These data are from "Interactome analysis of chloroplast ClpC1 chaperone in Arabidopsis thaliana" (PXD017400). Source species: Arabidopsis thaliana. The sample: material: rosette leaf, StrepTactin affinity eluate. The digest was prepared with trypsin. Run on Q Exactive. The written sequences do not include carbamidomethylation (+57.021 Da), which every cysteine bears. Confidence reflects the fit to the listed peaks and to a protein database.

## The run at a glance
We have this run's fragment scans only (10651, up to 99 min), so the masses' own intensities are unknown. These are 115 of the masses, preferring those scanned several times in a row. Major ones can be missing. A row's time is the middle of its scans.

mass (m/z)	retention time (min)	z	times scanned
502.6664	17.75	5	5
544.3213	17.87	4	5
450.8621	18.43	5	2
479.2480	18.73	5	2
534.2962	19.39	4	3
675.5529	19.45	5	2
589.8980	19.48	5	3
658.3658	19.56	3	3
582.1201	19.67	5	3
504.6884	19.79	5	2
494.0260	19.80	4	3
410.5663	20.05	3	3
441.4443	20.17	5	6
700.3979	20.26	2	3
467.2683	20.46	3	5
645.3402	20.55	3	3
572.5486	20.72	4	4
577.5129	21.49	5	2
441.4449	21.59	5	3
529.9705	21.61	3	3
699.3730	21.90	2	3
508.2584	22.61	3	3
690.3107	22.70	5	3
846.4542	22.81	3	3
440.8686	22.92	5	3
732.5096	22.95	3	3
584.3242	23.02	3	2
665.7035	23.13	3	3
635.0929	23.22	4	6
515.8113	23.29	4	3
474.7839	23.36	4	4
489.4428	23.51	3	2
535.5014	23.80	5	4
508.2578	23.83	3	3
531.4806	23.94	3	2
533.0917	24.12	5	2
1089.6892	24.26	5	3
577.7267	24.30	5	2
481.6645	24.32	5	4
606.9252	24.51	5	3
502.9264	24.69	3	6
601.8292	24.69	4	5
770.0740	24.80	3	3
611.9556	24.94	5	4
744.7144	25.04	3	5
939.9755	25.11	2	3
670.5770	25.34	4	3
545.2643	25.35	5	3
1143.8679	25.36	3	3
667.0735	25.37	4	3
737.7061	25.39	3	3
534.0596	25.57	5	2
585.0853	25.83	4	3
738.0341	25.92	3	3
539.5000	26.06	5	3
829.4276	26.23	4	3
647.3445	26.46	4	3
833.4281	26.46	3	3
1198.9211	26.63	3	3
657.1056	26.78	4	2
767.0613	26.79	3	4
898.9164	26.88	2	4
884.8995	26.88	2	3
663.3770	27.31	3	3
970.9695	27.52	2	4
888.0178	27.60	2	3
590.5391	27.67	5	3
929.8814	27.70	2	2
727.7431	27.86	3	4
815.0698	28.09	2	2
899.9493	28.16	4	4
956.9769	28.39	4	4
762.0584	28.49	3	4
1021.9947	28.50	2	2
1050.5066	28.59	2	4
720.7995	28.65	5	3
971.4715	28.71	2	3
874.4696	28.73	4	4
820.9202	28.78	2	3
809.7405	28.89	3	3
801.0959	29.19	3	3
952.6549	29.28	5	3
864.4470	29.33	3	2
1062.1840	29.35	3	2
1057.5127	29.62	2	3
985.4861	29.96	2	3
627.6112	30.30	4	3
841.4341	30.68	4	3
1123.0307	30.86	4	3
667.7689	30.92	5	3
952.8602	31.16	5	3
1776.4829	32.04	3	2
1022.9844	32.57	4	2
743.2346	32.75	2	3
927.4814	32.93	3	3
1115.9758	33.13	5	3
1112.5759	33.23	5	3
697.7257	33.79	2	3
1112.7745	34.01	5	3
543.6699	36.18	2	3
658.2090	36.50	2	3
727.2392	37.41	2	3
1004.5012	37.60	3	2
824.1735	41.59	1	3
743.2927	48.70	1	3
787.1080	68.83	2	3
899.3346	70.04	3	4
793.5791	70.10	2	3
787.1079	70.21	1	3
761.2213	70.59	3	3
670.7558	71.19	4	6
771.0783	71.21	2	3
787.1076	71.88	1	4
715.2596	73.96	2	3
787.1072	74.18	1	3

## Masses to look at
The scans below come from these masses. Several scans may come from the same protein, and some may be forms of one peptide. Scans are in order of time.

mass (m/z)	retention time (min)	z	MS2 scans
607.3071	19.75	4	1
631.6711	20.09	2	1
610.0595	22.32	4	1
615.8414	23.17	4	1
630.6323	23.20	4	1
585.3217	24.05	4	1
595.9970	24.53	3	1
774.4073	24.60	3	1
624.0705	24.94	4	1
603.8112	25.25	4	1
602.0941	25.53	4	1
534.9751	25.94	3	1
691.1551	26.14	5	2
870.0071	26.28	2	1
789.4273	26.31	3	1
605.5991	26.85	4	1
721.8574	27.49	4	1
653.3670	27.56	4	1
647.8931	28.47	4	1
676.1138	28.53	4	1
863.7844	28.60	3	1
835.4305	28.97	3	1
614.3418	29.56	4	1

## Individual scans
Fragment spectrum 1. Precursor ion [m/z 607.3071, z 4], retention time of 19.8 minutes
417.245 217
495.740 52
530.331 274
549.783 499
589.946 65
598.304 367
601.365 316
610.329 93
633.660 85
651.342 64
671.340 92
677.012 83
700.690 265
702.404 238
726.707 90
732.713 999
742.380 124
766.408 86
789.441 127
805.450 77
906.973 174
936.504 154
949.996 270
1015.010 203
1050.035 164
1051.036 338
Peak annotations: 732.71 y20+++, 549.78 y20++++, 601.37 y5+, 530.33 y4+, 950.00 y17++, 702.40 y6+, 417.25 y3+, 1050.04 y19++, 936.50 y8+, 789.44 y7+, 633.66 y17+++, 805.45 y14++
Interpretation: [Acetyl]-STPAESSDSKSKKDFSTAILER (confidence 0.90)

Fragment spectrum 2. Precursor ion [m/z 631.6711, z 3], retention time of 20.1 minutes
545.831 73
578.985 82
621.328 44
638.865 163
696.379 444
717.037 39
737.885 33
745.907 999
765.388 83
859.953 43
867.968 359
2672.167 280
Peak annotations: 745.91 y12++, 696.38 y11++, 867.97 y14++, 638.87 y10++, 578.99 y14+++, 545.83 y8++, 859.95 b15++
Interpretation: SALMVDADQVEKFRKR (confidence 0.90)

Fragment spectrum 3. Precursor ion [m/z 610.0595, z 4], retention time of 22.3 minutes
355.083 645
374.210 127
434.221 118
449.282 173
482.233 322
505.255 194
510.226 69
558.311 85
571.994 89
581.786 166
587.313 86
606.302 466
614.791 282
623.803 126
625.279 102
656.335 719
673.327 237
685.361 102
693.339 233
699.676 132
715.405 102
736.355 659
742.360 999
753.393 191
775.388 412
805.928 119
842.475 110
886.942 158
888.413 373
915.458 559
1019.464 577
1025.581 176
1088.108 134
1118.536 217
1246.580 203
Peak annotations: 742.36 y19+++, 656.34 y17+++, 736.36 b7+, 1019.46 y8+, 915.46 y16++, 775.39 y20+++, 888.41 y7+, 482.23 y4+, 614.79 y10-H2O++, 673.33 y11++, 1118.54 y9+, 1246.58 y10+, 581.79 y20++++, 886.94 y15++, 623.80 y10++, 587.31 b11-H2O++, 510.23 y8++
Interpretation: LVEEHGAVEKVQVMYDKYSGR (confidence 0.99)

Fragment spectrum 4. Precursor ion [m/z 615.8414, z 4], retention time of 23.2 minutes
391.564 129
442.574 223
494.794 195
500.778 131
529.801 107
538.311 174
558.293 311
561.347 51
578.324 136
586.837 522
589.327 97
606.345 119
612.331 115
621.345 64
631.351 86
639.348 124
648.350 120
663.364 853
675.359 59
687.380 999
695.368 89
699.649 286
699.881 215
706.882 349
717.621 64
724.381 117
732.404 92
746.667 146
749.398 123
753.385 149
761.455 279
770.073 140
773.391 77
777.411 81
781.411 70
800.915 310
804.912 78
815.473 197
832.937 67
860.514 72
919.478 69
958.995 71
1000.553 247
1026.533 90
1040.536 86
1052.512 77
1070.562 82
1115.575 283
Peak annotations: 687.38 y7+, 663.36 y13++, 706.88 y14++, 558.29 y11++, 800.92 y16++, 1115.58 y11+, 761.46 b7+, 1000.55 y10+, 442.57 y13+++, 815.47 y8+, 500.78 y10++, 639.35 internal-PIDGQK, 631.35 b6-NH3+, 860.51 b8+, 561.35 b5+
Interpretation: VSFKVSLVSTSPIDGQKPGTSGLR (confidence 0.90)

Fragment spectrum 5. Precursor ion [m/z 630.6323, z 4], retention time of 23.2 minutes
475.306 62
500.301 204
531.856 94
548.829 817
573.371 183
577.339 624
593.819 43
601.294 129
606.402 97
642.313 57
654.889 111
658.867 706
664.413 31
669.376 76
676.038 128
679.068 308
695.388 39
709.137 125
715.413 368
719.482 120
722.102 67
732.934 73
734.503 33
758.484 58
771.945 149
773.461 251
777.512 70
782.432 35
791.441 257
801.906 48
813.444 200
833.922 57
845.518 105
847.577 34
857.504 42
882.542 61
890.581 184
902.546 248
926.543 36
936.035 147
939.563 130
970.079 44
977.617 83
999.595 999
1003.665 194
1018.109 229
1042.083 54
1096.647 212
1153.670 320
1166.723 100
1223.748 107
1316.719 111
Peak annotations: 999.60 y10+, 548.83 y11++, 658.87 y13++, 577.34 y12++, 715.41 y14++, 1153.67 y12+, 679.07 y20+++, 902.55 y9+, 1018.11 y20++, 1096.65 y11+, 500.30 y10++, 573.37 y5+, 771.95 y15++, 1316.72 y13+, 845.52 y8+, 977.62 b10+, 758.48 y7+
Interpretation: SIGVKPPKGILLYGPPGSGKTLIAR (confidence 0.90)

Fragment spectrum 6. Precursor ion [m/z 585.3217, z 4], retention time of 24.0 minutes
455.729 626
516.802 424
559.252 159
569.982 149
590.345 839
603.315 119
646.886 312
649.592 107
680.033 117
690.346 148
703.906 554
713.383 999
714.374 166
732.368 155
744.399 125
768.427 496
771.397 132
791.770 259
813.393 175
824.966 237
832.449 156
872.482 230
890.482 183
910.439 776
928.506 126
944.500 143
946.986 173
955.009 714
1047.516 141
Peak annotations: 713.38 y19+++, 590.35 y11++, 955.01 y17++, 703.91 y13++, 768.43 y14++, 516.80 y10++, 646.89 y12++, 824.97 y15++, 890.48 y16++, 690.35 b6+
Interpretation: TVTKEMLENLFSEKGKVVSAK (confidence 0.90)

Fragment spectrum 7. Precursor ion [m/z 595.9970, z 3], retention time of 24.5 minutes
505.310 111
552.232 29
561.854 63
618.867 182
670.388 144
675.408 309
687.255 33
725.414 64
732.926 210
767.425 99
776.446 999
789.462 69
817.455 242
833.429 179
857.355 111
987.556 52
Peak annotations: 776.45 y13++, 675.41 y11++, 732.93 y12++, 618.87 y10++, 505.31 y8++, 767.43 y13-H2O++, 725.41 y5-NH3+, 561.85 y9++
Interpretation: SFSDLNLGPIPKRWR (confidence 0.90)

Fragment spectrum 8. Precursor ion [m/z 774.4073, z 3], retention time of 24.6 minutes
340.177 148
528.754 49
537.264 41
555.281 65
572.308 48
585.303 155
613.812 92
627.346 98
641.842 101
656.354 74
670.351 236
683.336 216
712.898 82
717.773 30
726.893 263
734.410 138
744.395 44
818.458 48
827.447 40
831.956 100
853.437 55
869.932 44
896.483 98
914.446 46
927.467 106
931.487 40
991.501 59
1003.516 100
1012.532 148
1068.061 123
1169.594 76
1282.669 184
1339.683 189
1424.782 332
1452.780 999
Peak annotations: 1452.78 b15+, 1424.78 a15+, 726.89 b15++, 670.35 b14++, 683.34 internal-PLESQQ, 1339.68 b14+, 1282.67 b13+, 585.30 b12++, 1068.06 b21++, 927.47 b10+, 641.84 b13++, 1003.52 y20-NH3++, 831.96 b17++, 627.35 b6+, 896.48 b18++, 1169.59 b12+, 555.28 internal-PLESQ, 528.75 b11++, 931.49 b19-NH3++
Interpretation: AARKAEAGGDELLGLPLESQQPA (confidence 0.90)

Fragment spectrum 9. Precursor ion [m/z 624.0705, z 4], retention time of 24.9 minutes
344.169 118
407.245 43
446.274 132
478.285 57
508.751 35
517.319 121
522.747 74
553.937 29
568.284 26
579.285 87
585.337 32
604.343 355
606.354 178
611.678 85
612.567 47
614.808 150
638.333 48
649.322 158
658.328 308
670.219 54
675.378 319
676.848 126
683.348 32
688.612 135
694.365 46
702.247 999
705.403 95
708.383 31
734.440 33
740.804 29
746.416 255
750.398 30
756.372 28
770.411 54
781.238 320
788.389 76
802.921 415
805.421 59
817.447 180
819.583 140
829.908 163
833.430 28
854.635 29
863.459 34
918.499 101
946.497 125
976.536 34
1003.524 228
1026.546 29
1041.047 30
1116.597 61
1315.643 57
Peak annotations: 604.34 y6+, 675.38 y7+, 658.33 b12++, 746.42 y8+, 817.45 y9+, 829.91 b15-H2O++, 649.32 b12-H2O++, 614.81 b11++, 446.27 y4+, 517.32 y5+, 918.50 y10+, 579.29 b10++, 788.39 b14++, 522.75 b9++, 1315.64 b12+, 863.46 y17++, 683.35 b20+++
Interpretation: MGHKEGQIYLASPYTAAASALTGR (confidence 0.99)

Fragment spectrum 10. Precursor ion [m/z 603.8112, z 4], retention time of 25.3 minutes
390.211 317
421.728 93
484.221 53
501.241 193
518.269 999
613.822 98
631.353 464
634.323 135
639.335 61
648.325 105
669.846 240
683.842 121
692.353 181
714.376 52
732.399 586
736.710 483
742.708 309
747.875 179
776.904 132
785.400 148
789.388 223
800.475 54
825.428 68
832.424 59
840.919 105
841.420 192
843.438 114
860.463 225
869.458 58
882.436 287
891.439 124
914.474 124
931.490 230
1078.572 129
Peak annotations: 518.27 y4+, 732.40 y6+, 631.35 y5+, 390.21 y3+, 742.71 y19+++, 882.44 b16-H2O++, 931.49 y8+, 860.46 y7+, 501.24 y4-NH3+, 841.42 b15++ 13C, 776.90 b14++, 1078.57 y9+, 914.47 y8-NH3+, 891.44 b16++, 843.44 y7-NH3+, 840.92 b15++, 421.73 y7-H2O++, 639.34 y11++, 832.42 b15-NH3++, 714.38 y6-H2O+
Interpretation: SVSDADIRKYQAFAQTLQQSR (confidence 0.90)

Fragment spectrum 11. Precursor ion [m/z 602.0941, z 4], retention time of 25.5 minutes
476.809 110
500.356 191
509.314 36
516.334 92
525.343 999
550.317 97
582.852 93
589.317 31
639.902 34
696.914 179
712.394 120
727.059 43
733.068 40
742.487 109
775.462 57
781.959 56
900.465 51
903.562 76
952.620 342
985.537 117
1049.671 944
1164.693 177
Peak annotations: 525.34 y9++, 1049.67 y9+, 952.62 y8+, 500.36 y4+, 696.91 y12++, 1164.69 y10+, 712.39 b8+, 476.81 y8++, 742.49 y6+, 582.85 y10++, 516.33 y9-H2O++, 781.96 y14++, 900.47 b10+, 727.06 y21+++, 509.31 b6-H2O+
Interpretation: IIAGTAANMGIDIDPPILEPKKK (confidence 0.90)

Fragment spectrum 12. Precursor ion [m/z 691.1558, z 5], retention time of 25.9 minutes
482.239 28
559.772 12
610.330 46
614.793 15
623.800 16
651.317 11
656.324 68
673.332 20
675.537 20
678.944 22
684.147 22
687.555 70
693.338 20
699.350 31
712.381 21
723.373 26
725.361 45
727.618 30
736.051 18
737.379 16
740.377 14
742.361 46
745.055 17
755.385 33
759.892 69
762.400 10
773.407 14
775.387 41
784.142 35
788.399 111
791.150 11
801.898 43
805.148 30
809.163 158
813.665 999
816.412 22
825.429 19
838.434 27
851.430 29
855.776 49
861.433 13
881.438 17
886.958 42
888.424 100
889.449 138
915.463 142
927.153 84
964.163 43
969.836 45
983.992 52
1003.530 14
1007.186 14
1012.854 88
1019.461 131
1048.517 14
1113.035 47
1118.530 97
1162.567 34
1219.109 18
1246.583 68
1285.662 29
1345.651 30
Compared with scan 3, the neutral mass is about 1014.53 Da heavier. The peaks in common include scan 3's y10+, y10++, y11++, y15++, y16++, y17+++, y19+++ and y20+++.
Peak annotations: 915.46 y16++, 889.45 y23+++, 1019.46 y8+, 888.42 y7+, 1118.53 y9+, 1012.85 y26+++, 927.15 y24+++, 687.56 precursor-H2O^5, 656.32 y17+++, 1246.58 y10+, 983.99 y17++, 855.78 y22+++, 1113.04 y19++, 742.36 y19+++, 610.33 y5+, 725.36 y6+, 969.84 y25+++, 801.90 y13++, 886.96 y15++, 775.39 y20+++, 1162.57 y20++, 699.35 y18+++, 1345.65 y11+, 851.43 y14++, 482.24 y4+, 673.33 y11++, 1219.11 y21++, 736.05 b20+++, 737.38 y12++, 623.80 y10++, 614.79 y10-H2O++, 1048.52 y18++, 559.77 y9++
Interpretation: TVTNEQLTKLVEEHGAVEKVQVMYDKYSGR (confidence 0.99)

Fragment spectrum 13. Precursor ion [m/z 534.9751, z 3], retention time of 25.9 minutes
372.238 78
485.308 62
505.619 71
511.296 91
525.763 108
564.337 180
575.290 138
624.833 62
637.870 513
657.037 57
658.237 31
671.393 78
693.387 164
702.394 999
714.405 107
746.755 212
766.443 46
Peak annotations: 702.39 y11++, 637.87 y10++, 564.34 y9++, 693.39 y11-H2O++, 511.30 y12+++, 372.24 y5++, 766.44 y12++
Interpretation: AKEFGVIDRILWR (confidence 0.90)

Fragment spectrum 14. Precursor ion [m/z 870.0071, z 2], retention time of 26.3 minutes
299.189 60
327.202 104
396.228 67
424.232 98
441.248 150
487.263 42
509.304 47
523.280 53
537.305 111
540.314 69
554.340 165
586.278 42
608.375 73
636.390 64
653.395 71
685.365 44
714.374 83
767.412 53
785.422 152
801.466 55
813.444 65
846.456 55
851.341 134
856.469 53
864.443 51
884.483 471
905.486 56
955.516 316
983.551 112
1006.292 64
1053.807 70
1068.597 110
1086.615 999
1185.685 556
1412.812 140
Peak annotations: 1086.62 y12+, 1185.69 y13+, 554.34 b6+, 441.25 b5+, 1412.81 y15+, 537.31 b6-NH3+, 1068.60 y12-H2O+, 327.20 b4+, 653.40 b7+
Interpretation: AAALNIVPTSTGAAKAVAL (confidence 0.60)

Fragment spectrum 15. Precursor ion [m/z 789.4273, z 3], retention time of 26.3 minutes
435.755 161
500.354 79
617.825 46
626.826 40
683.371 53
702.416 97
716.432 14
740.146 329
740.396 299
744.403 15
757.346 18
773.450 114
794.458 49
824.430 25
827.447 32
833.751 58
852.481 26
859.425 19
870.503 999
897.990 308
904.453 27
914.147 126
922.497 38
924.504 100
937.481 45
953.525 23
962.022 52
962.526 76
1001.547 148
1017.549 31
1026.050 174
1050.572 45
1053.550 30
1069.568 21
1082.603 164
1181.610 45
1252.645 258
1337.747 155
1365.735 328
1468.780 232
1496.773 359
Peak annotations: 870.50 y8+, 1496.77 b14+, 1365.74 b13+, 897.99 y17++, 1252.65 b12+, 1468.78 a14+, 1026.05 y19++, 1082.60 y20++, 435.76 y8++, 1001.55 y9+, 773.45 y7+, 924.50 b8+, 702.42 y6+, 500.35 y4+, 962.53 y18++ 13C, 683.37 b13++, 962.02 y18++, 617.83 b12-H2O++, 626.83 b12++, 1017.55 y19-NH3++, 852.48 y8-H2O+, 824.43 b16-NH3++, 953.53 y18-NH3++
Interpretation: AMIQQPRVPSSGLMPASDVLIR (confidence 0.99)

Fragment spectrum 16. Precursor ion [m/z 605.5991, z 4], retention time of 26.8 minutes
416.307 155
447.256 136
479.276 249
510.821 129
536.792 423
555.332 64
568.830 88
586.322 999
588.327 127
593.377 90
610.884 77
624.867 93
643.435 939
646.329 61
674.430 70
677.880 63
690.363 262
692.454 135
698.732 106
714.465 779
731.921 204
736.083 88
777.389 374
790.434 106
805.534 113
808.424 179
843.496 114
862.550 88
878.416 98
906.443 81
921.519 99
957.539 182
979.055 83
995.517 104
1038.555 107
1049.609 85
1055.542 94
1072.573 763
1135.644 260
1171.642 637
Peak annotations: 586.32 y11++, 643.44 y6+, 714.47 y7+, 1072.57 y10+, 1171.64 y11+, 536.79 y10++, 1135.64 b10+, 479.28 y9++, 731.92 b13++, 957.54 y9+, 692.45 b6+, 843.50 y8+, 805.53 b7+, 1055.54 y10-NH3+, 624.87 b11++, 593.38 b5+, 862.55 b8+, 674.43 b6-H2O+, 677.88 y13-NH3++
Interpretation: TLLHKVLGWSIVDNEAGGLKIR (confidence 0.99)

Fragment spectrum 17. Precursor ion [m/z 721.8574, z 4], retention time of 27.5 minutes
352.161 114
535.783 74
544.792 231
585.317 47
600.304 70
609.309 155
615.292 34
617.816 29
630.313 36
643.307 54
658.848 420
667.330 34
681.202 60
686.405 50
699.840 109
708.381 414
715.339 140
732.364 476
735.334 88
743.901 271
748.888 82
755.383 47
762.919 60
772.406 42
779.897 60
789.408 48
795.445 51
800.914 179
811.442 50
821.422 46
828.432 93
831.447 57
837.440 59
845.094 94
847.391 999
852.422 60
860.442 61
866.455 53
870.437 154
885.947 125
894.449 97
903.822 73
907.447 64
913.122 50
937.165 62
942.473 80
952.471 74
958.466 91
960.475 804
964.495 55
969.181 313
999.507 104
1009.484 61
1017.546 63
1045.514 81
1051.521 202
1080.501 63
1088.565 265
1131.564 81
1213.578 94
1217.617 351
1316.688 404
Peak annotations: 847.39 y8+, 960.48 y9+, 732.36 y7+, 658.85 y12++, 708.38 y13++, 1316.69 y12+, 1217.62 y11+, 743.90 y14++, 1088.57 y10+, 544.79 y10++, 1051.52 y20++, 800.91 y15++, 609.31 y11++, 715.34 y7-NH3+, 352.16 b3+, 999.51 y19-NH3++, 845.09 y24+++, 1213.58 b11+, 958.47 y18++, 735.33 b14++, 942.47 y9-H2O+, 535.78 y10-H2O++, 952.47 b9-NH3+, 600.30 y11-H2O++, 1080.50 b10-H2O+, 852.42 b8-H2O+, 913.12 y26+++, 821.42 y23+++
Interpretation: FGFATMKSVEDANAVVEKLN[Deamidated]GNTVEGR (confidence 0.99)

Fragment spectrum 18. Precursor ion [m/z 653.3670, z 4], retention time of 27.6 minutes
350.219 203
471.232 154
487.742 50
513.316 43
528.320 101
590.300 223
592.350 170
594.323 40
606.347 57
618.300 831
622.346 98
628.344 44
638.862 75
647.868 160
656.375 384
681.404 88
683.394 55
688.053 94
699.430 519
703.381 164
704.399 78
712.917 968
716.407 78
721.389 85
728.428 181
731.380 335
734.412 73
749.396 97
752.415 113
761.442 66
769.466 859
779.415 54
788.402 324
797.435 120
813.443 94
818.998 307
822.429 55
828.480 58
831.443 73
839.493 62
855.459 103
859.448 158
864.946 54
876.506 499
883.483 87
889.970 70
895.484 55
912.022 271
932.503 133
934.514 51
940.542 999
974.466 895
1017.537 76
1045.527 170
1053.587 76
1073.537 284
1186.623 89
Peak annotations: 940.54 y17++, 712.92 y12++, 974.47 b10+, 769.47 y13++, 618.30 b6+, 699.43 y6+, 876.51 y15++, 656.38 y11++, 731.38 b7+, 788.40 b8+, 819.00 y14++, 1073.54 b11+, 912.02 y16++, 350.22 y6++, 592.35 y10++, 647.87 y11-NH3++, 859.45 b9+, 471.23 b5+, 797.44 y7-NH3+, 528.32 y9++, 1186.62 b12+, 681.40 y6-H2O+, 704.40 y12-NH3++, 831.44 a9+, 487.74 b10++, 513.32 y13+++
Interpretation: RAEGGFLGADVILQQLKDGPTIRR (confidence 0.99)

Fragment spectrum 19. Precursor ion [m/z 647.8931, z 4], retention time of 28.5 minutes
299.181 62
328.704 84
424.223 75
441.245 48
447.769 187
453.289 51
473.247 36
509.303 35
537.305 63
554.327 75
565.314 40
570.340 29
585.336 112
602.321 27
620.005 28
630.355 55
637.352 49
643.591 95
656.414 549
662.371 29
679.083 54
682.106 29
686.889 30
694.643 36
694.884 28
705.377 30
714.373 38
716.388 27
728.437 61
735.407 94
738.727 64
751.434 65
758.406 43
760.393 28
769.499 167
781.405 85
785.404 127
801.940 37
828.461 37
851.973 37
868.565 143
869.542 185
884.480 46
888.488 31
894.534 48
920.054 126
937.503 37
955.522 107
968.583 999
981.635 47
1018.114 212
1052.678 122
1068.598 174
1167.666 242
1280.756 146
Peak annotations: 968.58 y20++, 656.41 y6+, 1018.11 y21++, 869.54 y18++, 769.50 y7+, 868.57 y8+, 920.05 y19++, 1052.68 y10+, 328.70 y6++, 554.33 b6+, 424.22 b5-NH3+, 537.31 b6-NH3+, 679.08 y21+++, 441.25 b5+, 981.64 y9+
Interpretation: AAALNIVPTSTGAAKAVALVLPNLKGK (confidence 0.90)

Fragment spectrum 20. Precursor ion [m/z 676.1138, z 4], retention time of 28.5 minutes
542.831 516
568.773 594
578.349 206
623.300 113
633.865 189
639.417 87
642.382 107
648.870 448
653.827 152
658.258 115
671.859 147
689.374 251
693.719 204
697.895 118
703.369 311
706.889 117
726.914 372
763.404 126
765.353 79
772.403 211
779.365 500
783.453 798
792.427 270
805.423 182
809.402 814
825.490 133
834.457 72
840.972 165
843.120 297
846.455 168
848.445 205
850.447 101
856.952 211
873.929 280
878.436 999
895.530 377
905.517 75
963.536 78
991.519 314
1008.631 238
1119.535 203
Peak annotations: 809.40 b14++, 783.45 y14++, 568.77 b9++, 542.83 y9++, 648.87 y11++, 726.91 y13++, 703.37 b12++, 843.12 b22+++, 873.93 b15++, 772.40 b20+++, 693.72 y18+++, 1119.54 b9-NH3+, 805.42 b21+++, 840.97 y15++, 653.83 b11++, 671.86 precursor-NH3++++, 825.49 y7-NH3+, 623.30 b5+
Interpretation: FGRFDREIDIGVPDEIGRLEVLR (confidence 0.99)

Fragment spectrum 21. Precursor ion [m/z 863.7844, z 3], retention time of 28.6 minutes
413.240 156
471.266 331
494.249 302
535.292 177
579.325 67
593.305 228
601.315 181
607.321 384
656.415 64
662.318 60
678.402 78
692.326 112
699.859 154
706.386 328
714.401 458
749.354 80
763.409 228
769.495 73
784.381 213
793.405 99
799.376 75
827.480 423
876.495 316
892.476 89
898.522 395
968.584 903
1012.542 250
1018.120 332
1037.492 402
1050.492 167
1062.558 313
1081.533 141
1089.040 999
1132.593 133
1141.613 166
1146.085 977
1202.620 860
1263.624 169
Peak annotations: 1089.04 b24++, 714.40 b8+, 827.48 b9+, 898.52 b10+, 1012.54 b11+, 784.38 b18-NH3++, 601.32 b7+, 535.29 b12++, 699.86 b16++, 793.41 y8+, 892.48 y9+
Interpretation: KAGGVGMILANGASNGEGLVGDAHLIPA (confidence 0.90)

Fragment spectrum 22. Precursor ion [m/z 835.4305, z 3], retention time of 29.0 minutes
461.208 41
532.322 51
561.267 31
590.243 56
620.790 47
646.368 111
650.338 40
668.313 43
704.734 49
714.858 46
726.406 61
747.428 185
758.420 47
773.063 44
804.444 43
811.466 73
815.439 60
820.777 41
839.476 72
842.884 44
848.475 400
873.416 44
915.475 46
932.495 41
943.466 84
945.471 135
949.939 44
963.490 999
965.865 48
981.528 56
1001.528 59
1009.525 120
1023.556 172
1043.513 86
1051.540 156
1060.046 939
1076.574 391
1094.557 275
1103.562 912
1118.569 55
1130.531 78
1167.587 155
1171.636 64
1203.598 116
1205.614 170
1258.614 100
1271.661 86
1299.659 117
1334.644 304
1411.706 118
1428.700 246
Peak annotations: 963.49 y8+, 1060.05 y18++, 1103.56 y19++, 848.48 y7+, 1076.57 y9+, 1334.64 y11+, 1094.56 y19-H2O++, 1428.70 b13+, 1023.56 b10+, 1205.61 y10+, 1051.54 y18-NH3++, 1167.59 y20++, 945.47 y8-H2O+, 1299.66 b12+, 646.37 y5+, 839.48 b8+, 590.24 internal-PSFEE, 532.32 y4+, 714.86 b13++, 650.34 b12++
Interpretation: VAQSPSRLPSFEELDTTNMLLR (confidence 0.99)

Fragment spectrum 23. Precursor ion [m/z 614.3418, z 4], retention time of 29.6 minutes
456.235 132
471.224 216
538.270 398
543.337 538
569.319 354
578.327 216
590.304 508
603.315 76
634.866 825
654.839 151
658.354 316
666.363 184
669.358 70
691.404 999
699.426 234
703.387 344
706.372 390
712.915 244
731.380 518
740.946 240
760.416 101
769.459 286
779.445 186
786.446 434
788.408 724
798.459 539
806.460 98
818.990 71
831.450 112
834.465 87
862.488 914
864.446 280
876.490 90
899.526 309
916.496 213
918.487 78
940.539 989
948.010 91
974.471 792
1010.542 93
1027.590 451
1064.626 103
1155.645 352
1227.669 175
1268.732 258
Compared with scan 18, this peptide measures about 156.10 Da lighter. Recurring here: that scan's b5+, b7+, b8+ and b10+. Shifted by that mass, divided by the ion's charge: scan 18's y11++ to 578.33 (y10++ here), y12++ to 634.87 (y11++ here), y13++ to 691.40 (y12++ here), y14++ to 740.95 (y13++ here), y15++ to 798.46 (y14++ here).
Peak annotations: 691.40 y12++, 862.49 y16++, 634.87 y11++, 974.47 b10+, 788.41 b8+, 798.46 y14++, 731.38 b7+, 1027.59 y9+, 786.45 y7+, 569.32 y10-H2O++, 1155.65 y10+, 703.39 a7+, 658.35 y6+, 899.53 y8+, 1268.73 y11+, 740.95 y13++, 471.22 b5+, 578.33 y10++, 1227.67 precursor++, 948.01 b18-NH3++
Interpretation: RAEGGFLGADVILQQLKDGPTIR (confidence 0.99)

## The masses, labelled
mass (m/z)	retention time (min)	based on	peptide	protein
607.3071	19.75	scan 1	[Acetyl]-STPAESSDSKSKKDFSTAILER	CDC48A
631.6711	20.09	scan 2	SALMVDADQVEKFRKR	RPL31
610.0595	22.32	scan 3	LVEEHGAVEKVQVMYDKYSGR	PSRP2
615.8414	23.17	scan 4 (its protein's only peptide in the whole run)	VSFKVSLVSTSPIDGQKPGTSGLR	At1g70730 (rests on one peptide)
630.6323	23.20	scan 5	SIGVKPPKGILLYGPPGSGKTLIAR	CDC48A (or a close relative)
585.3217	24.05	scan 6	TVTKEMLENLFSEKGKVVSAK	PSRP2
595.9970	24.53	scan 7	SFSDLNLGPIPKRWR	SBT1.6
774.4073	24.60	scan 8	AARKAEAGGDELLGLPLESQQPA	RPS17
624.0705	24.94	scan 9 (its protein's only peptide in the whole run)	MGHKEGQIYLASPYTAAASALTGR	IIL1 (rests on one peptide)
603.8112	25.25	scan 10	SVSDADIRKYQAFAQTLQQSR	CDC48A (or a close relative)
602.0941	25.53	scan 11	IIAGTAANMGIDIDPPILEPKKK	RPL11
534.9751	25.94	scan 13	AKEFGVIDRILWR	CLPR3
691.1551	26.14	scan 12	TVTNEQLTKLVEEHGAVEKVQVMYDKYSGR	PSRP2
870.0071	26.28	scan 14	AAALNIVPTSTGAAKAVAL (uncertain)	GAPA1 (or a close relative), if the peptide is right
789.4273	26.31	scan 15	AMIQQPRVPSSGLMPASDVLIR	CLPR3
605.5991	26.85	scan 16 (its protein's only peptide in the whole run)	TLLHKVLGWSIVDNEAGGLKIR	ATP1 (rests on one peptide)
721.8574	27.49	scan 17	FGFATMKSVEDANAVVEKLN[Deamidated]GNTVEGR	PSRP2
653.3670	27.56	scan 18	RAEGGFLGADVILQQLKDGPTIRR	GDCST
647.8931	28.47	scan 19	AAALNIVPTSTGAAKAVALVLPNLKGK	GAPA1 (or a close relative)
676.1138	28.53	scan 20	FGRFDREIDIGVPDEIGRLEVLR	CDC48A (or a close relative)
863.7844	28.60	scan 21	KAGGVGMILANGASNGEGLVGDAHLIPA	SBT1.6
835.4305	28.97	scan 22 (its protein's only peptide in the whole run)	VAQSPSRLPSFEELDTTNMLLR	CLPP3 (rests on one peptide)
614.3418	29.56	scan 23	RAEGGFLGADVILQQLKDGPTIR	GDCST

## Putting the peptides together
- Scans 1, 5, 10 and 20: 4 peptides of Cell division control protein 48 homolog A (CDC48A, P54609). These scans cover residues 2-23, 235-259, 363-385 and 750-770 of its 809 residues. 3 of the peptides could also come from a close relative.
- Scans 3, 6, 12 and 17: 4 peptides of Small ribosomal subunit protein cS22 (PSRP2, Q8VYM4). These scans cover residues 86-115, 119-145 and 187-207 of its 253 residues.
- Scans 7 and 21: 2 peptides of Subtilisin-like protease SBT1.6 (SBT1.6, O49607). These scans cover residues 140-154 and 415-442 of its 764 residues.
- Scans 13 and 15: 2 peptides of ATP-dependent Clp protease proteolytic subunit-related protein 3, chloroplastic (CLPR3, Q8L770). These scans cover residues 231-252 and 293-305 of its 330 residues.
- Scans 18 and 23: 2 peptides of Aminomethyltransferase, mitochondrial (GDCST, O65396). These scans cover residues 302-325 of its 408 residues.